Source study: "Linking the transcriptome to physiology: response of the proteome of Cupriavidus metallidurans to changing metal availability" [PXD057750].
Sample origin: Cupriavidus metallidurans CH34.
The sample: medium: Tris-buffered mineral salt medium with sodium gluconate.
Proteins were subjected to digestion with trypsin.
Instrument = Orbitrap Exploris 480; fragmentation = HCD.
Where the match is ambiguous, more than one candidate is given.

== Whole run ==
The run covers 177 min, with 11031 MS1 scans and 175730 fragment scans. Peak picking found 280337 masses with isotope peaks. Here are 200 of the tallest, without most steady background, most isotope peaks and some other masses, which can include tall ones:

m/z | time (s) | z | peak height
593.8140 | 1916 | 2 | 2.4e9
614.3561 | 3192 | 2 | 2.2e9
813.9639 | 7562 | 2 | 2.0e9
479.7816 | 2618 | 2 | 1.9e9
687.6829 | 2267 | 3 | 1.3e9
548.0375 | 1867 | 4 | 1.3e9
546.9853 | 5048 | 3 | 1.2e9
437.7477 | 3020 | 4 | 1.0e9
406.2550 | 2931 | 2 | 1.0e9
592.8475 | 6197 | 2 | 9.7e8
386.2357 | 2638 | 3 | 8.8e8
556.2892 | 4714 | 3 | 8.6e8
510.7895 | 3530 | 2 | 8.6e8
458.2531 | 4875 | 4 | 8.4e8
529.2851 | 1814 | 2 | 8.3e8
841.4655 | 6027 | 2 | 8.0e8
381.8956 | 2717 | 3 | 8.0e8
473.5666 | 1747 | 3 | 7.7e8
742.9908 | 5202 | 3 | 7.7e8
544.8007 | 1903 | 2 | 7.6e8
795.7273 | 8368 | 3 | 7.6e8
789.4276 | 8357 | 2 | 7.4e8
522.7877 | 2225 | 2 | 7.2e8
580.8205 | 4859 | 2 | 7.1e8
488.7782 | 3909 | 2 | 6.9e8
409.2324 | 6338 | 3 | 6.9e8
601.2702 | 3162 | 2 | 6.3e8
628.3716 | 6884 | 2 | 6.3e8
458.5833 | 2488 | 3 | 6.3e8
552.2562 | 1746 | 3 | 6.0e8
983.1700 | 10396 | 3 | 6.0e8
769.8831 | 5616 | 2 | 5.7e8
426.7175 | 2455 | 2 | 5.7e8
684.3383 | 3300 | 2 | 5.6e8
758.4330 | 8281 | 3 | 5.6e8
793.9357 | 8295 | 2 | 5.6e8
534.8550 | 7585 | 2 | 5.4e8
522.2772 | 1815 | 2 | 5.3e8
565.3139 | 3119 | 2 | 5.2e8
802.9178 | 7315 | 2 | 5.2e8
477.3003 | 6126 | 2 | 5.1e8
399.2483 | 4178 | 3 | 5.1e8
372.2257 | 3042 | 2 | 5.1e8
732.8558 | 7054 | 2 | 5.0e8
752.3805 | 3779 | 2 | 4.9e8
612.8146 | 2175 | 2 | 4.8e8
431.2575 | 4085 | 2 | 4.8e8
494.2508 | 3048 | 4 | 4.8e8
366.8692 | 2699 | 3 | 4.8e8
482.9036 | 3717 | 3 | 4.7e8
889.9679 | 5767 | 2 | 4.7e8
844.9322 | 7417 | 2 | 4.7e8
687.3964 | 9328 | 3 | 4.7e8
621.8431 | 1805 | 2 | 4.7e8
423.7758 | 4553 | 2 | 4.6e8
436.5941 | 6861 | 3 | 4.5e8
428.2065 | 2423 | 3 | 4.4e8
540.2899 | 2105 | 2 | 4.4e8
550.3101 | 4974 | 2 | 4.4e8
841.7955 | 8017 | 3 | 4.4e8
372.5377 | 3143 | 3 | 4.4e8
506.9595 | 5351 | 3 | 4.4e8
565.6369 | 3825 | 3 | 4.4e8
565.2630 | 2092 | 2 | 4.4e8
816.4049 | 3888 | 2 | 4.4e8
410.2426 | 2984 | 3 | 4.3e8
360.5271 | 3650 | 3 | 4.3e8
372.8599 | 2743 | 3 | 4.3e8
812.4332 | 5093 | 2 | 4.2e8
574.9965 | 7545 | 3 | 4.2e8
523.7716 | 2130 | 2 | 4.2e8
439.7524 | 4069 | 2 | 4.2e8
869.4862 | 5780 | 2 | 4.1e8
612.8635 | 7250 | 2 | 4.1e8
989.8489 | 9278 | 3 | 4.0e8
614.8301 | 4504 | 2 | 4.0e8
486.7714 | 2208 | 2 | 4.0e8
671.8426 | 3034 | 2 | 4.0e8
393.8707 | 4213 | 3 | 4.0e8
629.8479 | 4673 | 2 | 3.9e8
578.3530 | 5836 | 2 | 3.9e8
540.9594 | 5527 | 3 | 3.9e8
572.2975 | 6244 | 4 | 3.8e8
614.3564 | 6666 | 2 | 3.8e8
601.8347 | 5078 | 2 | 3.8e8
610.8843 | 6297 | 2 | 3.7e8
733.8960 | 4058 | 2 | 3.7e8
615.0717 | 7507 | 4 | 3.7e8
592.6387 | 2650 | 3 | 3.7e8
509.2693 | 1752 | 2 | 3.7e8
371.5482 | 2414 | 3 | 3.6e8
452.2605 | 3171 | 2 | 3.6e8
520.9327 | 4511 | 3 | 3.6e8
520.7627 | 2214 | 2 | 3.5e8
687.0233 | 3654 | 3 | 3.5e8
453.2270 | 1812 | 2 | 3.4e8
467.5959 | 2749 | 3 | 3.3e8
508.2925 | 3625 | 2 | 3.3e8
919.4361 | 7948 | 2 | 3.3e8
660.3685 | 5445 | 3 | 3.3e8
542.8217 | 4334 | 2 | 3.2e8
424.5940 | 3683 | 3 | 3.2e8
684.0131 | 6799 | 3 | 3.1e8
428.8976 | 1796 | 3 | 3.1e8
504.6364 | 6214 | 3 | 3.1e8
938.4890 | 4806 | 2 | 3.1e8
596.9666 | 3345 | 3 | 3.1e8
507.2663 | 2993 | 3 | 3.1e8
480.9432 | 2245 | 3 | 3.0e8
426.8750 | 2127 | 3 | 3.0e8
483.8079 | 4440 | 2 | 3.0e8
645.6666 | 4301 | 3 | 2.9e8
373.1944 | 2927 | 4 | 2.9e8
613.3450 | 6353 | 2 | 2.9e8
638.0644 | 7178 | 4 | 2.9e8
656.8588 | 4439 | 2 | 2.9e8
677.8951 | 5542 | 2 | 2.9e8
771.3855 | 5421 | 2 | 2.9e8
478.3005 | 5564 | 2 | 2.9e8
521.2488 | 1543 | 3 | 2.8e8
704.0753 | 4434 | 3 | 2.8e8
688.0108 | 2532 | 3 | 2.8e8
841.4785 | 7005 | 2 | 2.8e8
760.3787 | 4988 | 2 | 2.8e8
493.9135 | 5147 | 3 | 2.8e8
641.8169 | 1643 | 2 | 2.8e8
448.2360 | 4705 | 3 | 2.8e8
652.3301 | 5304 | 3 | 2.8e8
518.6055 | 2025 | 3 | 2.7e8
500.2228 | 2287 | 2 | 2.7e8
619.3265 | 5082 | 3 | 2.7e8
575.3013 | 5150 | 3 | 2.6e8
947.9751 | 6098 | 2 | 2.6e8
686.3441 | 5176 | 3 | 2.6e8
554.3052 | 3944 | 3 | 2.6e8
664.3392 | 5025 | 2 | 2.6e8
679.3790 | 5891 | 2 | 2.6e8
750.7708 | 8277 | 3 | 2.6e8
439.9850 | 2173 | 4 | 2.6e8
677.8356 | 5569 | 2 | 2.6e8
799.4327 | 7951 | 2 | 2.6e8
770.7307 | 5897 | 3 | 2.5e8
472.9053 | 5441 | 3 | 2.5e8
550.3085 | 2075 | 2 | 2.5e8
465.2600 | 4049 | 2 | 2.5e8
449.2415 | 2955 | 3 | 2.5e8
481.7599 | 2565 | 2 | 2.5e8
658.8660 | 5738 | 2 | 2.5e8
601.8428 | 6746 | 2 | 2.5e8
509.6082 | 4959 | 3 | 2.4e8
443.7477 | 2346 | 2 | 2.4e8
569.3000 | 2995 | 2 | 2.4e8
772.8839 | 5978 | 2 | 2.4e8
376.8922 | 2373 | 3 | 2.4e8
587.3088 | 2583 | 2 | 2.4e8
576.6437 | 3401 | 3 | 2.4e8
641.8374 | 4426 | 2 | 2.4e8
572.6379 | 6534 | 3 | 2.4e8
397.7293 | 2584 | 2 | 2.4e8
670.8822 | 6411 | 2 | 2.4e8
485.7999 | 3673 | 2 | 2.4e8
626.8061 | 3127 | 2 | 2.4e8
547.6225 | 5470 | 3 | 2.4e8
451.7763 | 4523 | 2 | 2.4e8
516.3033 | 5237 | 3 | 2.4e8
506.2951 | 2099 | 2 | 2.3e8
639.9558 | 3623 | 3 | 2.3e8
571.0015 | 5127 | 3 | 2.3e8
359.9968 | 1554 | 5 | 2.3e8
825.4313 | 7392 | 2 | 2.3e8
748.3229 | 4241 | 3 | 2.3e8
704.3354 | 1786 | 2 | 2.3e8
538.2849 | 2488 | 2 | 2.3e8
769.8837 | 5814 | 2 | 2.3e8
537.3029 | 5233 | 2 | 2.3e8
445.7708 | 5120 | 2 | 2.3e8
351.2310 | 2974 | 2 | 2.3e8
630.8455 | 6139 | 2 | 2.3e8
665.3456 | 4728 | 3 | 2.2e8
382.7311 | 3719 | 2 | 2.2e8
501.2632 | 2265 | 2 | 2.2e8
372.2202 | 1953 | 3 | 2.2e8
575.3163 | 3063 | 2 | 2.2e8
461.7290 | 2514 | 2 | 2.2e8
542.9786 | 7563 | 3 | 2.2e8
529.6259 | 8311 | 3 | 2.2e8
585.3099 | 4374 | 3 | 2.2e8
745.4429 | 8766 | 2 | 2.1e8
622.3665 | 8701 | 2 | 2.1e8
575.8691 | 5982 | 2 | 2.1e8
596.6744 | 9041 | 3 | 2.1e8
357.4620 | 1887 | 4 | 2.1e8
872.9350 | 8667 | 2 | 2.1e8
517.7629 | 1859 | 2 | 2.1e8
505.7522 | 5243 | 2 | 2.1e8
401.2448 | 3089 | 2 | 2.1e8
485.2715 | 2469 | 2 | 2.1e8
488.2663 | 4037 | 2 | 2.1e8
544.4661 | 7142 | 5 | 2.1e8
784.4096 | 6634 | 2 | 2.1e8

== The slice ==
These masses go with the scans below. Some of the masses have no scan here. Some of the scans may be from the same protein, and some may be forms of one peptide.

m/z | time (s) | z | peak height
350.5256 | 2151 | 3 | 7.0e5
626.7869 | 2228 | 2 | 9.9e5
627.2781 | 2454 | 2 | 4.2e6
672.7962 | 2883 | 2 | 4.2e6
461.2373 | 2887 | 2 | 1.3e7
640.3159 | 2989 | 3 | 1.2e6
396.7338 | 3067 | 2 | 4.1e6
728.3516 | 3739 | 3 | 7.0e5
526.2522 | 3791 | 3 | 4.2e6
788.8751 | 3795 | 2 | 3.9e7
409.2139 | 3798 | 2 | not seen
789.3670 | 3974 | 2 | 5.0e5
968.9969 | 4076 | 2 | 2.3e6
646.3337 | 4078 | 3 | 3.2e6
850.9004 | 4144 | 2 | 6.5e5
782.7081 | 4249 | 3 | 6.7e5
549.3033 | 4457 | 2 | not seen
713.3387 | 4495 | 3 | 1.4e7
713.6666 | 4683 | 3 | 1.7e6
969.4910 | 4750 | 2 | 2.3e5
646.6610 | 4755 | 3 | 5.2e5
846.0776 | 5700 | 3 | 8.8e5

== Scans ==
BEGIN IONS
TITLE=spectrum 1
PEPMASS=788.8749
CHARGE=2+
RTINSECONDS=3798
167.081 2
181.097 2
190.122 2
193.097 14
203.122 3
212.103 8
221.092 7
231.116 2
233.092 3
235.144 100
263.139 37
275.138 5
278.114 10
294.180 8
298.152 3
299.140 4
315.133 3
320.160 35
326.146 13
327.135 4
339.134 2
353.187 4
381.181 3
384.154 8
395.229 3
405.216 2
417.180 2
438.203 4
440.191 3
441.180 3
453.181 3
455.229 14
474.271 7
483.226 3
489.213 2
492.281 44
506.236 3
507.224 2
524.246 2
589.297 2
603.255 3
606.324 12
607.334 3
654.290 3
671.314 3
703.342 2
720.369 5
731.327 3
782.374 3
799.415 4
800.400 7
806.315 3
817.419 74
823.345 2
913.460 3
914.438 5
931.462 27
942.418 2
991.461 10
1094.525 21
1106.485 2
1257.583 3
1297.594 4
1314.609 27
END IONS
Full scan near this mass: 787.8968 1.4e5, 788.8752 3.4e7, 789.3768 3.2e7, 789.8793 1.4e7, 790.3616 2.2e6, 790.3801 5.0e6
Ion assignments: 294.18 (y2+ +FK), 395.23 (y3+ +T), 492.28 (y4+ +P), 606.32 (y5+ +N), 720.37 (y6+ +N), 817.42 (y7+ +P), 931.46 (y8+ +N), 1094.53 (y9+ +Y), 1257.58 (y10+ +Y), 1314.61 (y11+ +G), 263.14 (b2+ +YV), 320.16 (b3+ +G), 483.23 (b4+ +Y), 474.27 (y4-H2O+), 589.30 (y5-NH3+), 703.34 (y6-NH3+), 799.42 (y7-H2O+), 800.40 (y7-NH3+), 913.46 (y8-H2O+), 914.44 (y8-NH3+), 1297.59 (y11-NH3+), 235.14 (a2+), 455.23 (a4+), 193.10 (int. GY-CO), 212.10 (int. NP), 221.09 (int. GY), 278.11 (int. YN), 299.14 (int. YY-CO), 326.15 (int. NPN), 327.14 (int. YY), 384.15 (int. GYY), 440.19 (int. NPNN), 441.18 (int. YYN), 524.25 (int. PNNPT), 671.31 (int. PNNPTF)
Proposed peptides:
1. YVGYYNPNNPTFK (0.99)
Protein: ABC-type transporter, periplasmic component: HAAT family (Rmet_1862, Q1LM85)

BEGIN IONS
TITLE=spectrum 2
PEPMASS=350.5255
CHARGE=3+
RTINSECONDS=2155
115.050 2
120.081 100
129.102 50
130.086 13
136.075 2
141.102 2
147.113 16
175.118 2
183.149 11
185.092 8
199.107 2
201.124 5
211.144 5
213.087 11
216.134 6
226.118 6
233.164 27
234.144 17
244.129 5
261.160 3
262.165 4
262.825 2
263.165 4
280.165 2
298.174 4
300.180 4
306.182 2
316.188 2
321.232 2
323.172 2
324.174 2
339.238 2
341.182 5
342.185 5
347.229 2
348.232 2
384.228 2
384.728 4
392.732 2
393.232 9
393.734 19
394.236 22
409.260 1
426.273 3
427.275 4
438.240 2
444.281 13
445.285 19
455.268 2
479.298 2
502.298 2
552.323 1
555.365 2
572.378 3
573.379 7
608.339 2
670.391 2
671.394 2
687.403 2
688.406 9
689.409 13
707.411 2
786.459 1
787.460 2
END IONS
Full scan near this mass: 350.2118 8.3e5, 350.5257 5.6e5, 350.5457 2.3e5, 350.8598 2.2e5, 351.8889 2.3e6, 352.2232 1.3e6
Ion assignments: 147.11 (y1+ +K), 479.30 (y4+ +GFK), 608.34 (y5+ +E), 707.41 (y6+ +V), 115.05 (b2+ +GG), 129.10 (y1-H2O+), 130.09 (y1-NH3+), 120.08 (imm(F))
Proposed peptides:
1. GGDIVEGFKK (0.60)
Protein: ABC-type transporter, periplasmic component: HAAT family (Rmet_1862, Q1LM85), if the peptide is right

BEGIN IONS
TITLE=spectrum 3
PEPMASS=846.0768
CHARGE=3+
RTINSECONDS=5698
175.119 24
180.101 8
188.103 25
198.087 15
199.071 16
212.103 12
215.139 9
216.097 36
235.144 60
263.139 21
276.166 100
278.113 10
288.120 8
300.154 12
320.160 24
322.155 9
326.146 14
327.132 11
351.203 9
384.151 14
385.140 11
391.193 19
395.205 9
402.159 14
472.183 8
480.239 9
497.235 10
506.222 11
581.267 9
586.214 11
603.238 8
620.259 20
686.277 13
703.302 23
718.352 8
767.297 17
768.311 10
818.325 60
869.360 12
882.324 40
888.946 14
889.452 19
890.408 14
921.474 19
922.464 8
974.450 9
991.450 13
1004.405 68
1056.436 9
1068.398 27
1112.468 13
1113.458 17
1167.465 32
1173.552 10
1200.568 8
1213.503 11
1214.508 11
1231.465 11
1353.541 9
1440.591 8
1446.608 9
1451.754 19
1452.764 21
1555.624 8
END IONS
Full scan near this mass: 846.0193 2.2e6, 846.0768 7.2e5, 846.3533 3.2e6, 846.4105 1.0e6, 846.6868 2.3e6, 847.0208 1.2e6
Ion assignments: 351.20 (y3+ +GFK), 921.47 (y9+), 1451.75 (y13+), 888.95 (y16++ +PNN), 263.14 (b2+ +YV), 320.16 (b3+ +G), 235.14 (a2+), 889.45 (y16++ isotope), 1452.76 (y13+ isotope)
Proposed peptides:
1. YVGYYNPNNPTFK[+57.0215]GGDIVEGFK (0.35)
Protein: ABC-type transporter, periplasmic component: HAAT family (Rmet_1862, Q1LM85), if the peptide is right

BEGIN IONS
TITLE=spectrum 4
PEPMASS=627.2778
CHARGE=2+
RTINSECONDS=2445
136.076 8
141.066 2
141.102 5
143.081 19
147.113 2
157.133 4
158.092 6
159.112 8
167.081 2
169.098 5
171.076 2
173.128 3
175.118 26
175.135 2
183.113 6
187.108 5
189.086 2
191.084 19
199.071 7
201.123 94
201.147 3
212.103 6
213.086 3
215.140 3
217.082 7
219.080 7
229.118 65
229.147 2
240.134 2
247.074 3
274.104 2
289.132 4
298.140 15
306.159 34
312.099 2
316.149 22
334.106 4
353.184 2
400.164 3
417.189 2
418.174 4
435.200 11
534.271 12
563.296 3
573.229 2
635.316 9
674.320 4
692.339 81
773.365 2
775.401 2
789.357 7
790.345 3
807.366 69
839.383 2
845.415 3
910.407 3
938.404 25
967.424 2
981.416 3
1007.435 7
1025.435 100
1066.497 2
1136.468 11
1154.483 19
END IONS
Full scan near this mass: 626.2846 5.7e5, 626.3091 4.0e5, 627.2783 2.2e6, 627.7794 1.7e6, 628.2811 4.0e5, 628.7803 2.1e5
Ion assignments: 175.12 (y1+ +R), 306.16 (y2+ +M), 435.20 (y3+ +E), 534.27 (y4+ +V), 635.32 (y5+ +T), 692.34 (y6+ +G), 807.37 (y7+ +N[+0.9840]), 938.40 (y8+ +M), 1025.44 (y9+ +S), 1154.48 (y10+ +E), 229.12 (b2+ +VE), 316.15 (b3+ +S), 158.09 (y1-NH3+), 289.13 (y2-NH3+), 417.19 (y3-H2O+), 418.17 (y3-NH3+), 789.36 (y7-H2O+), 790.35 (y7-NH3+), 1007.44 (y9-H2O+), 1136.47 (y10-H2O+), 298.14 (b3-H2O+), 201.12 (a2+), 189.09 (int. ES-CO), 191.08 (int. SM-CO), 199.07 (int. ES-H2O), 217.08 (int. ES), 219.08 (int. SM), 247.07 (int. MN[+0.9840]), 274.10 (int. N[+0.9840]GT), 334.11 (int. SMN[+0.9840])
Proposed peptides:
1. VESMN[+0.9840]GTVEMR (0.99)
Protein: ABC-type transporter, periplasmic component: HAAT family (Rmet_1862, Q1LM85)

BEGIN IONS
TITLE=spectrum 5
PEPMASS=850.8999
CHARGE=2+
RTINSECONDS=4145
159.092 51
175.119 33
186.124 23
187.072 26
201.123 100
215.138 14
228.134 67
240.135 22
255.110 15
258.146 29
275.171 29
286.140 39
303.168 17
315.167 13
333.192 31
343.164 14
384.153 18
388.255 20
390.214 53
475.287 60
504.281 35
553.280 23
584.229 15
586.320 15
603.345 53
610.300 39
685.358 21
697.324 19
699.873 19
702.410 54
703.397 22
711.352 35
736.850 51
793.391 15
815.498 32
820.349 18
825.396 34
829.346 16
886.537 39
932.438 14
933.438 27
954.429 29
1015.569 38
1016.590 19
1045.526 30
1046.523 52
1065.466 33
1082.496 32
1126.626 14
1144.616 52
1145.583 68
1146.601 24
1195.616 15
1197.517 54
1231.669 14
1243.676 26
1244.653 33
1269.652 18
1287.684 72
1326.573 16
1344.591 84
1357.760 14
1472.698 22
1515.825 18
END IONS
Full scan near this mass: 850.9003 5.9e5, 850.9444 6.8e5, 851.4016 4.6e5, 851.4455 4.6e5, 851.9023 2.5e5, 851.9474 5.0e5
Ion assignments: 333.19 (y2+ +WK), 390.21 (y3+ +G), 553.28 (y4+ +Y), 610.30 (y5+ +G), 711.35 (y6+ +T), 825.40 (y7+ +N), 954.43 (y8+ +E), 1082.50 (y9+ +Q), 1197.52 (y10+ +D), 1344.59 (y11+ +F), 1472.70 (y12+ +K), 736.85 (y12++), 793.39 (y13++ +I), 504.28 (b4+), 1065.47 (y9-NH3+), 1326.57 (y11-H2O+), 201.12 (a2+), 159.09 (imm(W))
Proposed peptides:
1. DIKFDQENTGYGWK (0.99)
Protein: ABC-type transporter, periplasmic component: HAAT family (Rmet_1862, Q1LM85)
Likely interfering peptide: ADVQGSQEALVQSLQK/2 at m/z 850.94, with 187.07 (b2+), 275.17 (y2+), 286.14 (b3+), 388.26 (y3+), 475.29 (y4+), 603.35 (y5+), 815.50 (y7+), 886.54 (y8+)

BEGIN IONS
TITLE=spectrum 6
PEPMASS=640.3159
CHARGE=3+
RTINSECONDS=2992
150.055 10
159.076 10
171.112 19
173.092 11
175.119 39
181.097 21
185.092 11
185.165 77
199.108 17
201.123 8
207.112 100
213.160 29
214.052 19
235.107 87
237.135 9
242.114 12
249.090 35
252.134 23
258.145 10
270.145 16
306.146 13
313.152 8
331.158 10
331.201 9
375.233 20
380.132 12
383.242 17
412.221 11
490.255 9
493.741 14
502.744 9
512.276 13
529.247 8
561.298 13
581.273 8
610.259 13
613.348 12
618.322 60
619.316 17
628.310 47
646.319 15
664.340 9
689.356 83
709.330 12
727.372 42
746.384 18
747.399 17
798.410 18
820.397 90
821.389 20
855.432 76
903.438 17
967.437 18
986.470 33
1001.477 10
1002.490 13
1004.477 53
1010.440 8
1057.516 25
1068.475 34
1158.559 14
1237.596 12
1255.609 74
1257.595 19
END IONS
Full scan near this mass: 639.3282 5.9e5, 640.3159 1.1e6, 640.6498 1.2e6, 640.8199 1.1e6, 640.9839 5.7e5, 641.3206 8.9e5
Ion assignments: 383.24 (y3+ +HVK), 512.28 (y4+ +E), 727.37 (y7+ +SGA), 798.41 (y8+ +A), 855.43 (y9+ +G), 986.47 (y10+ +M), 493.74 (y10++), 1057.52 (y11+ +A), 1158.56 (y12+ +T), 1255.61 (y13+ +P), 628.31 (y13++), 235.11 (b2+ +YA), 306.15 (b3+ +A), 664.34 (b7+), 1237.60 (y13-H2O+), 646.32 (b7-H2O+), 207.11 (a2+), 252.13 (int. PTA-H2O), 258.15 (int. TGV), 270.15 (int. PTA), 529.25 (int. PTAMGA)
Proposed peptides:
1. YAATTGVPTAMGASGAEHVK (0.99)
Protein: ABC-type transporter, periplasmic component: HAAT family (Rmet_1862, Q1LM85)

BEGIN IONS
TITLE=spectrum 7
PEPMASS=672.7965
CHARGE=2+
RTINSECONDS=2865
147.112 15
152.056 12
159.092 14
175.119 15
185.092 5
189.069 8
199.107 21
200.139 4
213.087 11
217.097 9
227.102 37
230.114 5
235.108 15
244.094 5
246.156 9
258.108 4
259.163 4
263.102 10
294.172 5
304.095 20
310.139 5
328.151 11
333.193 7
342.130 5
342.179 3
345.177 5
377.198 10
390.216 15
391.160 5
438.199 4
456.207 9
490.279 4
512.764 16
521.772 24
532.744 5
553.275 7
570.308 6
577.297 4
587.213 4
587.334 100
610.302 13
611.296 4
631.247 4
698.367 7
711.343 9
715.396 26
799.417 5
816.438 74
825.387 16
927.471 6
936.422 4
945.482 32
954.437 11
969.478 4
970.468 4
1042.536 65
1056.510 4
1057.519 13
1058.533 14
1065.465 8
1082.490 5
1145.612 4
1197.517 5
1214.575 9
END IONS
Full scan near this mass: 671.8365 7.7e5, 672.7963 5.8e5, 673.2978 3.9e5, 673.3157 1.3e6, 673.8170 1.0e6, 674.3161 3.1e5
Against scan 5, this peptide measures about 356.21 Da lighter. Recurring here: that scan's y3+, y4+, y5+, y6+, y7+, y8+, y9+ and y10+.
Ion assignments: 147.11 (y1+ +K), 333.19 (y2+ +W), 390.22 (y3+ +G), 553.28 (y4+ +Y), 610.30 (y5+ +G), 711.34 (y6+ +T), 825.39 (y7+ +N), 954.44 (y8+ +E), 1082.49 (y9+ +Q), 1197.52 (y10+ +D), 263.10 (b2+ +FD), 391.16 (b3+ +Q), 936.42 (y8-H2O+), 1065.47 (y9-NH3+), 532.74 (y9-H2O++), 235.11 (a2+), 159.09 (imm(W))
Proposed peptides:
1. FDQENTGYGWK (0.99)
Protein: ABC-type transporter, periplasmic component: HAAT family (Rmet_1862, Q1LM85)
Likely interfering peptide: MGDPETQPIMAR/2 at m/z 673.32, with 175.12 (y1+), 189.07 (b2+), 246.16 (y2+), 304.10 (b3+), 377.20 (y3+), 490.28 (y4+), 587.33 (y5+), 715.40 (y6+), 816.44 (y7+), 945.48 (y8+), 1042.54 (y9+), 1214.58 (y11+)

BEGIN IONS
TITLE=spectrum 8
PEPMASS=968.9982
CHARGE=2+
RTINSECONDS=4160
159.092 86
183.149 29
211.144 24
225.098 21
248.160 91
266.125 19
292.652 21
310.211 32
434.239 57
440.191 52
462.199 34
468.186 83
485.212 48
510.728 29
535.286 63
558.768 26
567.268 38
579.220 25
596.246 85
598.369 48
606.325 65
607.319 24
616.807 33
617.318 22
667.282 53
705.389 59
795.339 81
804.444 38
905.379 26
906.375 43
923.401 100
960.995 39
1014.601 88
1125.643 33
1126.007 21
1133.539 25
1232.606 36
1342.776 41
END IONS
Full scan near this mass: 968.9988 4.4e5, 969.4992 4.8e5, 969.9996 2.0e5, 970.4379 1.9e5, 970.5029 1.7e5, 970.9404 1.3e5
Ion assignments: 248.16 (y2+ +TK), 434.24 (y3+ +W), 535.29 (y4+ +T), 606.33 (y5+ +A), 705.39 (y6+ +V), 1014.60 (y9+ +PLV), 468.19 (b4+), 596.25 (b5+ +Q), 667.28 (b6+ +A), 795.34 (b7+ +Q), 923.40 (b8+ +Q), 462.20 (b8++), 510.73 (b9++ +P), 1133.54 (b10+ +L), 567.27 (b10++), 1232.61 (b11+ +V), 616.81 (b11++), 1125.64 (y10-NH3+), 579.22 (b5-NH3+), 905.38 (b8-H2O+), 906.38 (b8-NH3+), 440.19 (a4+), 183.15 (int. PL-CO), 211.14 (int. PL), 266.13 (int. HQ), 310.21 (int. PLV), 159.09 (imm(W))
Proposed peptides:
1. NTDHQAQQPLVVATWTK (0.99)
Protein: ABC-type transporter, periplasmic component: HAAT family (Rmet_1862, Q1LM85)

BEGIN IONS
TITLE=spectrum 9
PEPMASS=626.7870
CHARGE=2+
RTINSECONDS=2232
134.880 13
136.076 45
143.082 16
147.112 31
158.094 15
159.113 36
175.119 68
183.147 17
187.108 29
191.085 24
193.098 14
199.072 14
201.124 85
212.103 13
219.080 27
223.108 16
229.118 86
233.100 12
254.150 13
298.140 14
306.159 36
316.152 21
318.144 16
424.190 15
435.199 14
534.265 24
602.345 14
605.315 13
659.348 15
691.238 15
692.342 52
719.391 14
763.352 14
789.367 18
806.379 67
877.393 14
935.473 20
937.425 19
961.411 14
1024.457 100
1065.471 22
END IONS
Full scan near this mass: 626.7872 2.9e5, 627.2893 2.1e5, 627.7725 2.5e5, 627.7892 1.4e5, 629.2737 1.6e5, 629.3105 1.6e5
Against scan 4, this peptide measures about 0.98 Da lighter. The peaks in common include that scan's b2+, b3+, y1+, y2+, y3+, y4+ and y6+. Shifted by that mass: that scan's y7+ to 806.38, y8+ to 937.43, y9+ to 1024.46.
Ion assignments: 175.12 (y1+ +R), 306.16 (y2+ +M), 435.20 (y3+ +E), 534.27 (y4+ +V), 692.34 (y6+ +GT), 806.38 (y7+ +N), 937.43 (y8+ +M), 1024.46 (y9+ +S), 229.12 (b2+ +VE), 316.15 (b3+ +S), 158.09 (y1-NH3+), 789.37 (y7-NH3+), 298.14 (b3-H2O+), 201.12 (a2+), 191.09 (int. SM-CO), 219.08 (int. SM)
Proposed peptides:
1. VESMNGTVEMR (0.99)
Protein: ABC-type transporter, periplasmic component: HAAT family (Rmet_1862, Q1LM85)

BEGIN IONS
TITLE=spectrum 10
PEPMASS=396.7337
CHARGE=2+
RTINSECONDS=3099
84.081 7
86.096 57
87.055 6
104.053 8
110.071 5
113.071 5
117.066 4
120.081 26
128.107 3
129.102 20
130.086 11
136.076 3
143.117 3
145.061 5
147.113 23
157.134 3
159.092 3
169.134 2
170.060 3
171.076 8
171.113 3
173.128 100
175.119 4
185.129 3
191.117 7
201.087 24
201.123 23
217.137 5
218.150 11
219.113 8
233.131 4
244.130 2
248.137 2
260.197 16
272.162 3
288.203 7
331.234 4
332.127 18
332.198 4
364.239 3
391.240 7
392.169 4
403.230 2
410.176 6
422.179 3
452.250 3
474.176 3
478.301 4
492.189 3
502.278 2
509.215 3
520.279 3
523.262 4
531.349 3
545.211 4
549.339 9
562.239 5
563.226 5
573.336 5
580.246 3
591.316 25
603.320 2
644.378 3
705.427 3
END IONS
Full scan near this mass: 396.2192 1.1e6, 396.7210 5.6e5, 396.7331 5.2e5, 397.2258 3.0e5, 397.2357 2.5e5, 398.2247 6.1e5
Ion assignments: 147.11 (y1+ +K), 218.15 (y2+ +A), 331.23 (y3+ +L), 478.30 (y4+ +F), 549.34 (y5+ +A), 705.43 (y7+ +GV), 145.06 (b2+ +SG), 244.13 (b3+ +V), 129.10 (y1-H2O+), 130.09 (y1-NH3+), 201.12 (y2-NH3+), 117.07 (a2+), 332.20 (int. AFL), 84.08 (imm(K-NH3)), 86.10 (imm(L/I)), 120.08 (imm(F))
Proposed peptides:
1. SGVAFLAK (0.99)
Protein: ABC-type transporter, periplasmic component: HAAT family (Rmet_1862, Q1LM85)

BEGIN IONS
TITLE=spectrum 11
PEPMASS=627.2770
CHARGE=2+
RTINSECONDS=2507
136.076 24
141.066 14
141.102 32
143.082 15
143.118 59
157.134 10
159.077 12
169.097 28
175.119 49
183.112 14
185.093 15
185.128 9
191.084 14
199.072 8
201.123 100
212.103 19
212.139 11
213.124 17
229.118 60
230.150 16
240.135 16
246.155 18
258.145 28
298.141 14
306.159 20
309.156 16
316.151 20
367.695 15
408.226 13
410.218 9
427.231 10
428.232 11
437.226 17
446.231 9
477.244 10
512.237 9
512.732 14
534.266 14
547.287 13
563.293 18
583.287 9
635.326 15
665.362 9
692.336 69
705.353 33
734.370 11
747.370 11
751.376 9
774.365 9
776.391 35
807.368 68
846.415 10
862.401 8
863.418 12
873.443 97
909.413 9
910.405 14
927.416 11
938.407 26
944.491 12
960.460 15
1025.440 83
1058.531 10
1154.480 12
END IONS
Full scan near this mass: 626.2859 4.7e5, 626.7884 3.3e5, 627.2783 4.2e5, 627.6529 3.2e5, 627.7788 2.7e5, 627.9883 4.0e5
The same precursor as scan 4. The peaks in common include scan 4's y1+, y2+, y4+, y6+, y7+, y8+, y9+ and y10+.
Ion assignments: 175.12 (y1+ +R), 306.16 (y2+ +M), 534.27 (y4+ +VE), 692.34 (y6+ +GT), 807.37 (y7+ +N[+0.9840]), 938.41 (y8+ +M), 1025.44 (y9+ +S), 1154.48 (y10+ +E), 229.12 (b2+ +VE), 316.15 (b3+ +S), 309.16 (y5-H2O++), 298.14 (b3-H2O+), 201.12 (a2+), 141.07 (int. GT-H2O), 159.08 (int. GT), 240.14 (int. GTV-H2O), 258.15 (int. GTV)
Proposed peptides:
1. VESMN[+0.9840]GTVEMR (0.99)
Protein: ABC-type transporter, periplasmic component: HAAT family (Rmet_1862, Q1LM85)

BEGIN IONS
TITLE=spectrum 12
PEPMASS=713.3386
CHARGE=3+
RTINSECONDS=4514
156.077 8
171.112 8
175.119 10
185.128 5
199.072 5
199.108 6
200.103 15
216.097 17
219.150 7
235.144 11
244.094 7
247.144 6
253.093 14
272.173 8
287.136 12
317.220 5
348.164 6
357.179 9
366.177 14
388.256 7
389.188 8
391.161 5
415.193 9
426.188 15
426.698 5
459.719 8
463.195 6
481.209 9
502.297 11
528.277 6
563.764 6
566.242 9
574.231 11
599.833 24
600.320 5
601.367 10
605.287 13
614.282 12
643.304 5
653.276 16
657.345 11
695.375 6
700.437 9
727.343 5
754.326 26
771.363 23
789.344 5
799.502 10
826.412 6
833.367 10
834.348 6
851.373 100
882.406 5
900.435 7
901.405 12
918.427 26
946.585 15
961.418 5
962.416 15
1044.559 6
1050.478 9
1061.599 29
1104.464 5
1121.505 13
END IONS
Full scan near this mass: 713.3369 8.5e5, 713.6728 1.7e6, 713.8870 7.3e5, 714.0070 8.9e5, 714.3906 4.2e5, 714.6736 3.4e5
Ion assignments: 566.24 (y4+), 653.28 (y5+ +S), 754.33 (y6+ +T), 851.37 (y7+ +P), 426.19 (y7++), 1050.48 (y9+ +AQ), 1121.51 (y10+ +A), 216.10 (b2+ +TN), 287.14 (b3+ +A), 415.19 (b4+ +Q), 528.28 (b5+ +L), 643.30 (b6+ +D), 771.36 (b7+ +Q), 918.43 (b8+ +F), 389.19 (y3-NH3+), 833.37 (y7-H2O+), 834.35 (y7-NH3+), 961.42 (y8-H2O+), 962.42 (y8-NH3+), 481.21 (y8-H2O++), 199.07 (b2-NH3+), 901.41 (b8-NH3+), 171.11 (int. VA), 199.11 (int. PT), 200.10 (int. AQ), 219.15 (int. FV-CO), 244.09 (int. DQ), 247.14 (int. FV), 357.18 (int. QLD), 391.16 (int. DQF), 574.23 (int. PTSC[+57.0215]Q)
Proposed peptides:
1. TNAQLDQFVAAQPTSC[+57.0215]QMK (0.99)
Protein: ABC-type transporter, periplasmic component: HAAT family (Rmet_1862, Q1LM85)

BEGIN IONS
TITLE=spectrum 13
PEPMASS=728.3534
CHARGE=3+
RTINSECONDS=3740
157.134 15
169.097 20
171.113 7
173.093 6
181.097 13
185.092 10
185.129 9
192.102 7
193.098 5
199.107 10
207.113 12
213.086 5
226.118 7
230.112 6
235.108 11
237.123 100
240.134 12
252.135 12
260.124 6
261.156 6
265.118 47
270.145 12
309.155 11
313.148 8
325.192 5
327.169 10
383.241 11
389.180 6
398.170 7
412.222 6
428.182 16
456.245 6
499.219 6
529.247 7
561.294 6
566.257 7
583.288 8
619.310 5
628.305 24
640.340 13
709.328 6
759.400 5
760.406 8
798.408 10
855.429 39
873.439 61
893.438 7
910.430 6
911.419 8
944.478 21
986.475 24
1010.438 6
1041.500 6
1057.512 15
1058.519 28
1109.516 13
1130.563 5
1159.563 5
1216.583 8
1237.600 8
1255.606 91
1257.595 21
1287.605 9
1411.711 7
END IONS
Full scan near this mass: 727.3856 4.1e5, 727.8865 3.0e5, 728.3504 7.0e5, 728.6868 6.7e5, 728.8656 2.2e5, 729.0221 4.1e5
Against scan 6, the neutral mass is about 264.11 Da heavier. Recurring here: scan 6's y3+, y8+, y9+, y10+, y11+, y13+ and y13++. Shifted by that mass: scan 6's b2+ to 499.22 (b4+ here).
Ion assignments: 383.24 (y3+ +HVK), 640.34 (y6+ +GAE), 798.41 (y8+ +AS), 855.43 (y9+ +G), 986.48 (y10+ +M), 1057.51 (y11+ +A), 1255.61 (y13+ +PT), 628.31 (y13++), 1411.71 (y15+ +GV), 1041.50 (y21++), 265.12 (b2+ +TY), 428.18 (b3+ +Y), 499.22 (b4+ +A), 1237.60 (y13-H2O+), 619.31 (y13-H2O++), 910.43 (b9-H2O+), 237.12 (a2+), 171.11 (int. PT-CO), 173.09 (int. AT), 181.10 (int. PT-H2O), 199.11 (int. PT), 207.11 (int. YA-CO), 235.11 (int. YA), 252.14 (int. PTA-H2O), 260.12 (int. TTG), 270.15 (int. PTA), 398.17 (int. YYA), 529.25 (int. PTAMGA)
Proposed peptides:
1. TYYAATTGVPTAMGASGAEHVK (0.99)
Protein: ABC-type transporter, periplasmic component: HAAT family (Rmet_1862, Q1LM85)

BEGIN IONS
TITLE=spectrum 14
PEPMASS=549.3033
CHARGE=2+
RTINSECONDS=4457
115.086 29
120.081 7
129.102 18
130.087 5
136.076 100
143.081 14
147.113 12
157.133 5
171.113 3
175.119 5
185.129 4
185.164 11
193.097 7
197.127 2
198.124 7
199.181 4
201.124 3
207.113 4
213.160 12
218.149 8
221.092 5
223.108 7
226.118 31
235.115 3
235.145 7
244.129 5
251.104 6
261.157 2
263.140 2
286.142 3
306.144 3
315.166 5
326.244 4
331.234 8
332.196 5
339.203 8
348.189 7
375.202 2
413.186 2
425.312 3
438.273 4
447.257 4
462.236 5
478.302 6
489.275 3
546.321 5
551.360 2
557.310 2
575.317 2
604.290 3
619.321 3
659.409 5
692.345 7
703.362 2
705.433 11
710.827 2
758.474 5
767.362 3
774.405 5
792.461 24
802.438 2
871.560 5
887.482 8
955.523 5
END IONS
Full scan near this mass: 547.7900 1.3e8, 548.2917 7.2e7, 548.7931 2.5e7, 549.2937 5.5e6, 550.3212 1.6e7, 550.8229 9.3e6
Relative to scan 10, the neutral mass is about 305.14 Da heavier. The peaks in common include scan 10's y1+, y2+, y3+, y4+ and y7+.
Ion assignments: 147.11 (y1+ +K), 218.15 (y2+ +A), 331.23 (y3+ +L), 478.30 (y4+ +F), 705.43 (y7+ +GVA), 792.46 (y8+ +S), 955.52 (y9+ +Y), 143.08 (b2+ +AA), 306.14 (b3+ +Y), 767.36 (b8+), 129.10 (y1-H2O+), 130.09 (y1-NH3+), 201.12 (y2-NH3+), 115.09 (a2+), 157.13 (int. LA-CO), 171.11 (int. VA), 185.13 (int. LA), 223.11 (int. YS-CO), 226.12 (int. SGV-H2O), 244.13 (int. SGV), 251.10 (int. YS), 315.17 (int. SGVA), 332.20 (int. AFL), 375.20 (int. GVAF), 120.08 (imm(F)), 136.08 (imm(Y))
Proposed peptides:
1. AAYSGVAFLAK (0.99)
Protein: ABC-type transporter, periplasmic component: HAAT family (Rmet_1862, Q1LM85)

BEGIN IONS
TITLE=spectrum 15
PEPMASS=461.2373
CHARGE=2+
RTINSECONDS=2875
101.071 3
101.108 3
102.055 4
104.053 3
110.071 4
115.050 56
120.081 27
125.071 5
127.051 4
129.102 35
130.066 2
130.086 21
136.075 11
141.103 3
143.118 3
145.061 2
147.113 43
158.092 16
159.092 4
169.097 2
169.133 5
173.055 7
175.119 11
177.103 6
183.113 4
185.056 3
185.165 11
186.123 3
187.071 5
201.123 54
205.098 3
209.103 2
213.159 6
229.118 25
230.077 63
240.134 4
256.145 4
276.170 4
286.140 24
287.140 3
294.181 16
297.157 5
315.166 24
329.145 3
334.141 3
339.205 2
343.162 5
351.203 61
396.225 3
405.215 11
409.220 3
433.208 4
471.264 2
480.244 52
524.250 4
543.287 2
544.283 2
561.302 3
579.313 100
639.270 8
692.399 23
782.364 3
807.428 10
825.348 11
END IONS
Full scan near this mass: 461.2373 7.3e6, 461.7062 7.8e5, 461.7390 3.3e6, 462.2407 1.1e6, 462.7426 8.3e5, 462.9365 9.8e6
Ion assignments: 147.11 (y1+ +K), 294.18 (y2+ +F), 351.20 (y3+ +G), 480.24 (y4+ +E), 579.31 (y5+ +V), 692.40 (y6+ +I), 807.43 (y7+ +D), 115.05 (b2+ +GG), 230.08 (b3+ +D), 343.16 (b4+ +I), 129.10 (y1-H2O+), 130.09 (y1-NH3+), 276.17 (y2-H2O+), 561.30 (y5-H2O+), 315.17 (a4+), 145.06 (int. GD-CO), 173.06 (int. GD), 177.10 (int. GF-CO), 185.17 (int. IV-CO), 187.07 (int. EG), 201.12 (int. DI-CO), 205.10 (int. GF), 213.16 (int. IV), 229.12 (int. DI), 286.14 (int. GDI), 334.14 (int. EGF), 433.21 (int. VEGF), 101.11 (imm(K)), 102.06 (imm(E)), 120.08 (imm(F))
Proposed peptides:
1. GGDIVEGFK (0.99)
Protein: ABC-type transporter, periplasmic component: HAAT family (Rmet_1862, Q1LM85)

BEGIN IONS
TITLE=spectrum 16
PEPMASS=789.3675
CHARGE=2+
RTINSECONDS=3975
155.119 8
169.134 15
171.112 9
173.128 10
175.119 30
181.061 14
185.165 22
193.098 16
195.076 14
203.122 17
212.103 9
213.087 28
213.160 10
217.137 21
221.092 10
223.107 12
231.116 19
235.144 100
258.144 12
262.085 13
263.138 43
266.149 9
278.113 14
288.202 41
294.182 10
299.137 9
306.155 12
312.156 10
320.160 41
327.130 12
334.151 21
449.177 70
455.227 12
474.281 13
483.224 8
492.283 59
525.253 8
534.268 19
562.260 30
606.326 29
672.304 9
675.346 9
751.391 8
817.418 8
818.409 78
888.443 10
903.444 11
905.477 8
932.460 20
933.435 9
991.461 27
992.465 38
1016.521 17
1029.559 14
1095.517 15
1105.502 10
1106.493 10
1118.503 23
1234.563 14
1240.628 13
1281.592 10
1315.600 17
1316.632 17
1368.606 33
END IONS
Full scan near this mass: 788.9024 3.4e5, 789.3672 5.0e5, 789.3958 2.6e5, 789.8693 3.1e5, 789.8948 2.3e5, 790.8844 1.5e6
Relative to scan 1, the neutral mass is about 0.99 Da heavier. Recurring here: that scan's b2+, b3+, b4+, y2+, y4+ and y5+. Moved by the same mass: that scan's y7+ to 818.41, y8+ to 932.46, y9+ to 1095.52, y11+ to 1315.60.
Ion assignments: 294.18 (y2+ +FK), 492.28 (y4+ +PT), 606.33 (y5+ +N), 818.41 (y7+ +PN[+0.9840]), 932.46 (y8+ +N), 1095.52 (y9+ +Y), 1315.60 (y11+ +GY), 263.14 (b2+ +YV), 320.16 (b3+ +G), 483.22 (b4+ +Y), 235.14 (a2+), 455.23 (a4+), 327.13 (int. NPN[+0.9840]), 672.30 (int. PN[+0.9840]NPTF)
Proposed peptides:
1. YVGYYNPN[+0.9840]NPTFK (0.90)
Protein: ABC-type transporter, periplasmic component: HAAT family (Rmet_1862, Q1LM85)

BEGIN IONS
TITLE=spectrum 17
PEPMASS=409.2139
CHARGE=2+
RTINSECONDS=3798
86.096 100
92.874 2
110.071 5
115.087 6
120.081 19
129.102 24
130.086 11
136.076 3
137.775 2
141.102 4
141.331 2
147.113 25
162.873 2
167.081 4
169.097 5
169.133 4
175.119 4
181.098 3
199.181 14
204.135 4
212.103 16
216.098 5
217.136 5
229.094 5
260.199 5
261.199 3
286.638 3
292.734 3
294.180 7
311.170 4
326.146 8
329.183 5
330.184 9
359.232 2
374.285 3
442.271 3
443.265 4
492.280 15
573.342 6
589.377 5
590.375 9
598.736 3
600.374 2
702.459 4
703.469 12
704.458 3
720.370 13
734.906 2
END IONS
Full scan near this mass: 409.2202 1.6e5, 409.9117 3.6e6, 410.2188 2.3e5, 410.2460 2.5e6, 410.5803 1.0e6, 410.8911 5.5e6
Relative to scan 1, this peptide measures about 759.32 Da lighter. Shared peaks include scan 1's y2+, y4+ and y6+.
Ion assignments: 147.11 (y1+ +K), 294.18 (y2+ +F), 492.28 (y4+ +PT), 720.37 (y6+ +NN), 212.10 (b2+ +PN), 326.15 (b3+ +N), 129.10 (y1-H2O+), 130.09 (y1-NH3+), 120.08 (imm(F))
Proposed peptides:
1. PNNPTFK (0.95)
Protein: ABC-type transporter, periplasmic component: HAAT family (Rmet_1862, Q1LM85)

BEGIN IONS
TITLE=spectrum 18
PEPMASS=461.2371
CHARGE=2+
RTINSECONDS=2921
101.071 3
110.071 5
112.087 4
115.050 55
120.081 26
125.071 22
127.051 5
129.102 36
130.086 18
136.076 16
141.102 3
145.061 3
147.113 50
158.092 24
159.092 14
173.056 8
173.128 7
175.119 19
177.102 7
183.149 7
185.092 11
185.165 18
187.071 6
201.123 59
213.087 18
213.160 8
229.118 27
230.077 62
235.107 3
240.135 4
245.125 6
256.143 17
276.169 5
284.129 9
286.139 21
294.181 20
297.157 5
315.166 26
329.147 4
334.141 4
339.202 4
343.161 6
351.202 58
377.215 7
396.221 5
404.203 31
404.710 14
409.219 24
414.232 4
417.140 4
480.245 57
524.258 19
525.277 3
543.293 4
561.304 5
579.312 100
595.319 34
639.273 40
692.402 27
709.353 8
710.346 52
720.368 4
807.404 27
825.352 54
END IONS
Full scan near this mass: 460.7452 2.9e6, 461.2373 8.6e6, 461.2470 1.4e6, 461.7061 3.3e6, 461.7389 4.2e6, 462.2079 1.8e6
The same precursor as scan 15. Recurring here: that scan's b3+, b4+, y1+, y2+, y3+, y4+, y5+ and y6+.
Ion assignments: 147.11 (y1+ +K), 294.18 (y2+ +F), 351.20 (y3+ +G), 480.25 (y4+ +E), 579.31 (y5+ +V), 692.40 (y6+ +I), 115.05 (b2+ +GG), 230.08 (b3+ +D), 343.16 (b4+ +I), 129.10 (y1-H2O+), 130.09 (y1-NH3+), 276.17 (y2-H2O+), 561.30 (y5-H2O+), 315.17 (a4+), 286.14 (int. GDI), 334.14 (int. EGF), 120.08 (imm(F))
Proposed peptides:
1. GGDIVEGFK (0.99)
Protein: ABC-type transporter, periplasmic component: HAAT family (Rmet_1862, Q1LM85)
Likely interfering peptide: LPDAFTTR/2 at m/z 460.74, with 175.12 (y1+), 377.22 (y3+), 595.32 (y5+), 710.35 (y6+), 807.40 (y7+)

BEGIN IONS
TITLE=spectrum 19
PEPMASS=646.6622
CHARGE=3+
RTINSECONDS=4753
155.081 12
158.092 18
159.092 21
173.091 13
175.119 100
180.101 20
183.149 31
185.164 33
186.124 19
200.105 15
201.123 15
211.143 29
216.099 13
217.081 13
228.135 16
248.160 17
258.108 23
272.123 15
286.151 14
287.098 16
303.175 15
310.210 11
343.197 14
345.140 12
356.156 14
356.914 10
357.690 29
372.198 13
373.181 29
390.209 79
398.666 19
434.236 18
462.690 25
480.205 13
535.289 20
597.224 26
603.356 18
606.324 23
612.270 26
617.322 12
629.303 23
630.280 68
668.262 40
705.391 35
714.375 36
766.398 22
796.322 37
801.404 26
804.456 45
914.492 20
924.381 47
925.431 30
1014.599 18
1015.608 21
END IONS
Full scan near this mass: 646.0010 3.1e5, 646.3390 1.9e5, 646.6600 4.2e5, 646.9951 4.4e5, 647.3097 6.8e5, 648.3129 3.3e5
Compared with scan 8, this peptide measures about 0.98 Da heavier. The peaks in common include scan 8's y2+, y3+, y4+, y5+, y6+ and y9+. Shifted by that mass, divided by the ion's charge: scan 8's b5+ to 597.22, b6+ to 668.26, b7+ to 796.32, b8+ to 924.38, b8++ to 462.69.
Ion assignments: 248.16 (y2+ +TK), 434.24 (y3+ +W), 535.29 (y4+ +T), 606.32 (y5+ +A), 705.39 (y6+ +V), 804.46 (y7+ +V), 1014.60 (y9+ +PL), 217.08 (b2+ +N[+0.9840]T), 597.22 (b5+ +DHQ), 668.26 (b6+ +A), 796.32 (b7+ +Q), 398.67 (b7++), 924.38 (b8+ +Q), 462.69 (b8++), 310.21 (int. PLV), 159.09 (imm(W)), 1015.61 (y9+ isotope)
Proposed peptides:
1. N[+0.9840]TDHQAQQPLVVATWTK (0.85)
2. NTDHQ[+0.9840]AQQPLVVATWTK (0.10)
These differ only in where the modification sits.
Protein: ABC-type transporter, periplasmic component: HAAT family (Rmet_1862, Q1LM85)

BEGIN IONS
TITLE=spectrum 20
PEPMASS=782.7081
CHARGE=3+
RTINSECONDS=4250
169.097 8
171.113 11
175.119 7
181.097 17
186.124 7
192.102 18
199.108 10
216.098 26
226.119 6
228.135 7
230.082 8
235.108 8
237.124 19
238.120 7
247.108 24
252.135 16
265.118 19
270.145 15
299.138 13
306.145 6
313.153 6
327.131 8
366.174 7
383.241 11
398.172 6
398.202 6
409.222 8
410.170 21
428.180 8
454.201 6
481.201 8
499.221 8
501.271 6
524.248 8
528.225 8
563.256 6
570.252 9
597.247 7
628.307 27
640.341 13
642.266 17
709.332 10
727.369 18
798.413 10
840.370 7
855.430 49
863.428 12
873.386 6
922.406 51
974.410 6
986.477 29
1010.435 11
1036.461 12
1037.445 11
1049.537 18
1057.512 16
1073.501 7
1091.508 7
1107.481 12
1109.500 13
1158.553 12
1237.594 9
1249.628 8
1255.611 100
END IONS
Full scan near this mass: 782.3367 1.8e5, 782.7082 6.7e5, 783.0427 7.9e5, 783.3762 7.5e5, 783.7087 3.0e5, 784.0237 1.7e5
Against scan 13, this peptide measures about 163.06 Da heavier. The peaks in common include that scan's y3+, y6+, y8+, y9+, y10+, y11+, y13+ and y13++. Shifted by that mass: scan 13's b2+ to 428.18 (b3+ here).
Ion assignments: 383.24 (y3+ +HVK), 640.34 (y6+ +GAE), 727.37 (y7+ +S), 798.41 (y8+ +A), 855.43 (y9+ +G), 986.48 (y10+ +M), 1057.51 (y11+ +A), 1158.55 (y12+ +T), 1255.61 (y13+ +P), 628.31 (y13++), 265.12 (b2+ +YT), 428.18 (b3+ +Y), 1091.51 (b10+), 1237.59 (y13-H2O+), 247.11 (b2-H2O+), 410.17 (b3-H2O+), 974.41 (b9-H2O+), 1073.50 (b10-H2O+), 237.12 (a2+), 171.11 (int. PT-CO), 181.10 (int. PT-H2O), 199.11 (int. PT), 216.10 (int. GAS), 235.11 (int. YA), 252.14 (int. PTA-H2O), 270.15 (int. PTA), 299.14 (int. YY-CO), 306.15 (int. YAA), 327.13 (int. YY), 366.17 (int. EHV), 398.17 (int. YYA), 499.22 (int. TYYA)
Proposed peptides:
1. YTYYAATTGVPTAMGASGAEHVK (0.99)
Protein: ABC-type transporter, periplasmic component: HAAT family (Rmet_1862, Q1LM85)

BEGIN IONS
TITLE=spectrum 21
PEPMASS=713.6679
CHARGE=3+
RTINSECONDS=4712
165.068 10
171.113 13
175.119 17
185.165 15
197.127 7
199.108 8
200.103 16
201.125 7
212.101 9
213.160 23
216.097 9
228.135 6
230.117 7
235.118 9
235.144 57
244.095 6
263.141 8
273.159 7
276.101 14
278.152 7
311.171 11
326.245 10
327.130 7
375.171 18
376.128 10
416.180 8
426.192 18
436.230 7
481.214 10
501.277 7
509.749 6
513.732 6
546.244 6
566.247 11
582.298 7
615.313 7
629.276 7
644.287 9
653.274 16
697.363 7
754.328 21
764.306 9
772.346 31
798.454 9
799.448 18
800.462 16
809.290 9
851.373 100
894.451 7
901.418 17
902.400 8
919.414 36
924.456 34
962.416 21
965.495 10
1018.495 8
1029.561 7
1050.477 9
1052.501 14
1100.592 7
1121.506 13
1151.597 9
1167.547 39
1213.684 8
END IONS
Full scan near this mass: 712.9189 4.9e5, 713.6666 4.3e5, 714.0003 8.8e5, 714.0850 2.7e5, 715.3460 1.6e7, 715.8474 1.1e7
Against scan 12, this peptide measures about 0.99 Da heavier. Shared peaks include that scan's b2+, y4+, y5+, y6+, y7+, y7++, y9+ and y10+. Moved by the same mass: that scan's b4+ to 416.18, b6+ to 644.29, b7+ to 772.35, b8+ to 919.41.
Ion assignments: 278.15 (y2+ +MK), 566.25 (y4+ +C[+57.0215]Q), 653.27 (y5+ +S), 754.33 (y6+ +T), 851.37 (y7+ +P), 426.19 (y7++), 1050.48 (y9+ +AQ), 1121.51 (y10+ +A), 216.10 (b2+ +TN), 416.18 (b4+ +AQ[+0.9840]), 644.29 (b6+ +LD), 772.35 (b7+ +Q), 919.41 (b8+ +F), 1018.50 (b9+ +V), 962.42 (y8-NH3+), 481.21 (y8-H2O++), 901.42 (b8-H2O+), 902.40 (b8-NH3+), 376.13 (int. SC[+57.0215]Q)
Proposed peptides:
1. TNAQ[+0.9840]LDQFVAAQPTSC[+57.0215]QMK (0.70)
2. TN[+0.9840]AQLDQFVAAQPTSC[+57.0215]QMK (0.30)
These differ only in where the modification sits.
Protein: ABC-type transporter, periplasmic component: HAAT family (Rmet_1862, Q1LM85)

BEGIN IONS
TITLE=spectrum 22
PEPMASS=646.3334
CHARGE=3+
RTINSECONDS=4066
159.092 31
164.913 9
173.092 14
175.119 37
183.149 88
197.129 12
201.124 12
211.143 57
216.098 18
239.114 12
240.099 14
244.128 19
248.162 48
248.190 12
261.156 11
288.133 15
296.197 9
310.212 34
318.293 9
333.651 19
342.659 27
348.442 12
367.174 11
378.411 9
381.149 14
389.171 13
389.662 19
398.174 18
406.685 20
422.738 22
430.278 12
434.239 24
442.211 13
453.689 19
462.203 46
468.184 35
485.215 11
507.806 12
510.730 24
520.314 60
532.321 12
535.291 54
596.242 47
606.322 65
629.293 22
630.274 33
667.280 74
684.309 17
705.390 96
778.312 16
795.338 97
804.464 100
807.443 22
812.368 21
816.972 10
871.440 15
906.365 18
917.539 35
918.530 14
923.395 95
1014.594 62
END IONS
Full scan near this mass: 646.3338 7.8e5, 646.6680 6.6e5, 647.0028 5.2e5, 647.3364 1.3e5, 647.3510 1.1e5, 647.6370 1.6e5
The same neutral mass as scan 8, at another charge, but 2 min earlier. Shared peaks include scan 8's b8++, b9++, y2+, y3+, y4+, y5+, y6+ and y9+.
Ion assignments: 248.16 (y2+ +TK), 434.24 (y3+ +W), 535.29 (y4+ +T), 606.32 (y5+ +A), 705.39 (y6+ +V), 804.46 (y7+ +V), 917.54 (y8+ +L), 1014.59 (y9+ +P), 507.81 (y9++), 216.10 (b2+ +NT), 468.18 (b4+ +DH), 596.24 (b5+ +Q), 667.28 (b6+ +A), 795.34 (b7+ +Q), 398.17 (b7++), 923.40 (b8+ +Q), 462.20 (b8++), 510.73 (b9++ +P), 778.31 (b7-NH3+), 389.17 (b7-H2O++), 389.66 (b7-NH3++), 906.37 (b8-NH3+), 453.69 (b8-NH3++), 173.09 (int. AT), 183.15 (int. PL-CO), 211.14 (int. PL), 288.13 (int. TW), 310.21 (int. PLV), 381.15 (int. DHQ), 159.09 (imm(W))
Proposed peptides:
1. NTDHQAQQPLVVATWTK (0.99)
Protein: ABC-type transporter, periplasmic component: HAAT family (Rmet_1862, Q1LM85)

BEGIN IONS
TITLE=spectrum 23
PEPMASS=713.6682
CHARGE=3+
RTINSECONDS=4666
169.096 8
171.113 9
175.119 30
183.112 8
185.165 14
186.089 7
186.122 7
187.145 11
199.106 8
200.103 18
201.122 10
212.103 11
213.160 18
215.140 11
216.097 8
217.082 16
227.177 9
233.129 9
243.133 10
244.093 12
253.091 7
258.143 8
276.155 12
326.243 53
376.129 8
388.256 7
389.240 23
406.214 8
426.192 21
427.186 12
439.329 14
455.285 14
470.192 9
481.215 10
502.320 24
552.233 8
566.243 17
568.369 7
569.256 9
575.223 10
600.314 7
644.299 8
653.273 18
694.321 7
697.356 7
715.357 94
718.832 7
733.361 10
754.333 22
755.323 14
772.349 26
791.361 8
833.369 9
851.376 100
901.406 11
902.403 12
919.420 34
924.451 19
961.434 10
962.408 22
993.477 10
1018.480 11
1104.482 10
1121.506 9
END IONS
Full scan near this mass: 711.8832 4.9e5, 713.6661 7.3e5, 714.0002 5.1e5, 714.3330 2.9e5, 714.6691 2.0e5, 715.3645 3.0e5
Against scan 12, this peptide measures about 0.99 Da heavier. Recurring here: that scan's y4+, y5+, y6+, y7+, y7++ and y10+. Shifted by that mass: that scan's b2+ to 217.08, b6+ to 644.30, b7+ to 772.35, b8+ to 919.42.
Ion assignments: 406.21 (y3+ +QMK), 566.24 (y4+ +C[+57.0215]), 653.27 (y5+ +S), 754.33 (y6+ +T), 851.38 (y7+ +P), 426.19 (y7++), 1121.51 (y10+ +AAQ), 217.08 (b2+ +TN[+0.9840]), 644.30 (b6+), 772.35 (b7+ +Q), 919.42 (b8+ +F), 1018.48 (b9+ +V), 833.37 (y7-H2O+), 961.43 (y8-H2O+), 962.41 (y8-NH3+), 481.22 (y8-H2O++), 1104.48 (y10-NH3+), 755.32 (b7-NH3+), 901.41 (b8-H2O+), 902.40 (b8-NH3+), 376.13 (int. SC[+57.0215]Q)
Proposed peptides:
1. TN[+0.9840]AQLDQFVAAQPTSC[+57.0215]QMK (0.85)
2. TNAQ[+0.9840]LDQFVAAQPTSC[+57.0215]QMK (0.05)
These differ only in where the modification sits.
Protein: ABC-type transporter, periplasmic component: HAAT family (Rmet_1862, Q1LM85)

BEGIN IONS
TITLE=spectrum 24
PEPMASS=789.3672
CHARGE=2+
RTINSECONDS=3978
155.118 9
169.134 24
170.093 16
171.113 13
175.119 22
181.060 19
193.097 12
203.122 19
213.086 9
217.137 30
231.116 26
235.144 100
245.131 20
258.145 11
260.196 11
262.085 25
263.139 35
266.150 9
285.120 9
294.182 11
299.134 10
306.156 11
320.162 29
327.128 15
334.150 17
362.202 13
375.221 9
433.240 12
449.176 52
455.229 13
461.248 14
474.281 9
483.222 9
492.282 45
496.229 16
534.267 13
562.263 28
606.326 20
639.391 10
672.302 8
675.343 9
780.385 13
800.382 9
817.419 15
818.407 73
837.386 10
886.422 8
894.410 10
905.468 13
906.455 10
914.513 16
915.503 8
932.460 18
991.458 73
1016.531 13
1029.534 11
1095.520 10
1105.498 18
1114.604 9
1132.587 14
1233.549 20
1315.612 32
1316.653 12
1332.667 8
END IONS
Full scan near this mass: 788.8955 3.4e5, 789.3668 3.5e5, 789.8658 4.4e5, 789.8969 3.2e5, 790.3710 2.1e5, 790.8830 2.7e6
Same precursor as scan 16 and at about the same time. The peaks in common include that scan's b4+, y2+, y4+, y5+, y7+, y8+, y9+ and y11+.
Ion assignments: 294.18 (y2+ +FK), 492.28 (y4+ +PT), 606.33 (y5+ +N), 818.41 (y7+ +PN[+0.9840]), 932.46 (y8+ +N), 1095.52 (y9+ +Y), 1315.61 (y11+ +GY), 263.14 (b2+ +YV), 320.16 (b3+ +G), 483.22 (b4+ +Y), 245.13 (b2-H2O+), 235.14 (a2+), 455.23 (a4+), 327.13 (int. NPN[+0.9840]), 672.30 (int. PN[+0.9840]NPTF)
Proposed peptides:
1. YVGYYNPN[+0.9840]NPTFK (0.85)
2. YVGYYN[+0.9840]PNNPTFK (0.10)
These differ only in where the modification sits.
Protein: ABC-type transporter, periplasmic component: HAAT family (Rmet_1862, Q1LM85)

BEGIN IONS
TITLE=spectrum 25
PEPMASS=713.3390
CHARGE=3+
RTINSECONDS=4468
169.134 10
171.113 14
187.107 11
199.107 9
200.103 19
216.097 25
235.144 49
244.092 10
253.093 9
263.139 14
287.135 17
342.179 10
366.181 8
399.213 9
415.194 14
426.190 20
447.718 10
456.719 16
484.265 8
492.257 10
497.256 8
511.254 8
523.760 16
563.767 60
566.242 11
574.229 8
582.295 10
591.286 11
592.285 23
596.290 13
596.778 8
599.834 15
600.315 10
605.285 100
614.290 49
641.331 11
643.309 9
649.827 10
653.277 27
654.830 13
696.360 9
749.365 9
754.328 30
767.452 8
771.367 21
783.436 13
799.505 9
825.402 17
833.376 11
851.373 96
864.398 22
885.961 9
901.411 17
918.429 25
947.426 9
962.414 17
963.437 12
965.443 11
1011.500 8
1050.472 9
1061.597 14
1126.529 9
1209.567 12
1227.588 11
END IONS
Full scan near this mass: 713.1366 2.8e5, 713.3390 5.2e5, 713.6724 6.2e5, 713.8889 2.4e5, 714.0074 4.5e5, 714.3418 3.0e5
Same precursor as scan 12. The peaks in common include scan 12's b7+, b8+, y4+, y5+, y6+, y7+, y7++ and y9+.
Ion assignments: 566.24 (y4+), 653.28 (y5+ +S), 754.33 (y6+ +T), 851.37 (y7+ +P), 426.19 (y7++), 1050.47 (y9+ +AQ), 216.10 (b2+ +TN), 287.14 (b3+ +A), 415.19 (b4+ +Q), 643.31 (b6+ +LD), 771.37 (b7+ +Q), 918.43 (b8+ +F), 833.38 (y7-H2O+), 962.41 (y8-NH3+), 511.25 (b5-NH3+), 901.41 (b8-NH3+), 574.23 (int. PTSC[+57.0215]Q)
Proposed peptides:
1. TNAQLDQFVAAQPTSC[+57.0215]QMK (0.99)
Protein: ABC-type transporter, periplasmic component: HAAT family (Rmet_1862, Q1LM85)

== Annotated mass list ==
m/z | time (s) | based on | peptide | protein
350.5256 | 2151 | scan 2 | GGDIVEGFKK (uncertain) | ABC-type transporter, periplasmic component: HAAT family (Q1LM85), if the peptide is right
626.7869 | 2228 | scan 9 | VESMNGTVEMR | ABC-type transporter, periplasmic component: HAAT family (Q1LM85)
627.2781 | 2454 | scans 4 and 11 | VESMN[+0.9840]GTVEMR | ABC-type transporter, periplasmic component: HAAT family (Q1LM85)
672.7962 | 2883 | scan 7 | FDQENTGYGWK | ABC-type transporter, periplasmic component: HAAT family (Q1LM85)
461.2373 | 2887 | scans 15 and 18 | GGDIVEGFK | ABC-type transporter, periplasmic component: HAAT family (Q1LM85)
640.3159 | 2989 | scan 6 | YAATTGVPTAMGASGAEHVK | ABC-type transporter, periplasmic component: HAAT family (Q1LM85)
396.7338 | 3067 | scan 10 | SGVAFLAK | ABC-type transporter, periplasmic component: HAAT family (Q1LM85)
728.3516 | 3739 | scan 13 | TYYAATTGVPTAMGASGAEHVK | ABC-type transporter, periplasmic component: HAAT family (Q1LM85)
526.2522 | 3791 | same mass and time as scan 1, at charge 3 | YVGYYNPNNPTFK | ABC-type transporter, periplasmic component: HAAT family (Q1LM85)
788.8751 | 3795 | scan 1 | YVGYYNPNNPTFK | ABC-type transporter, periplasmic component: HAAT family (Q1LM85)
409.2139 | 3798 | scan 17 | PNNPTFK | ABC-type transporter, periplasmic component: HAAT family (Q1LM85)
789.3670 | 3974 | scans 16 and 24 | YVGYYNPN[+0.9840]NPTFK | ABC-type transporter, periplasmic component: HAAT family (Q1LM85)
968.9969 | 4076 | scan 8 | NTDHQAQQPLVVATWTK | ABC-type transporter, periplasmic component: HAAT family (Q1LM85)
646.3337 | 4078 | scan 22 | NTDHQAQQPLVVATWTK | ABC-type transporter, periplasmic component: HAAT family (Q1LM85)
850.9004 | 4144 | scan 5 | DIKFDQENTGYGWK | ABC-type transporter, periplasmic component: HAAT family (Q1LM85)
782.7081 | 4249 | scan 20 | YTYYAATTGVPTAMGASGAEHVK | ABC-type transporter, periplasmic component: HAAT family (Q1LM85)
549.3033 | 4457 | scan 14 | AAYSGVAFLAK | ABC-type transporter, periplasmic component: HAAT family (Q1LM85)
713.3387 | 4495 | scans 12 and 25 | TNAQLDQFVAAQPTSC[+57.0215]QMK | ABC-type transporter, periplasmic component: HAAT family (Q1LM85)
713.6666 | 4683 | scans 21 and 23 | TN[+0.9840]AQLDQFVAAQPTSC[+57.0215]QMK (site uncertain) | ABC-type transporter, periplasmic component: HAAT family (Q1LM85)
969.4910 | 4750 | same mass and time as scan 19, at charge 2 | N[+0.9840]TDHQAQQPLVVATWTK (site uncertain) | ABC-type transporter, periplasmic component: HAAT family (Q1LM85)
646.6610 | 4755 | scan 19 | N[+0.9840]TDHQAQQPLVVATWTK (site uncertain) | ABC-type transporter, periplasmic component: HAAT family (Q1LM85)
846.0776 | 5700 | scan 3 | YVGYYNPNNPTFK[+57.0215]GGDIVEGFK (only a guess) | ABC-type transporter, periplasmic component: HAAT family (Q1LM85), if the peptide is right

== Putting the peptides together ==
- Scans 1, 4, 5, 6, 7, 8, 9, 10, 11, 12, 13, 14, 15, 16, 17, 18, 19, 20, 21, 22, 23, 24 and 25: 13 peptides of ABC-type transporter, periplasmic component: HAAT family (Rmet_1862, Q1LM85). These scans cover residues 262-306, 317-327, 349-376 and 381-413 of its 416 residues. Scans 2 and 3 may belong here too.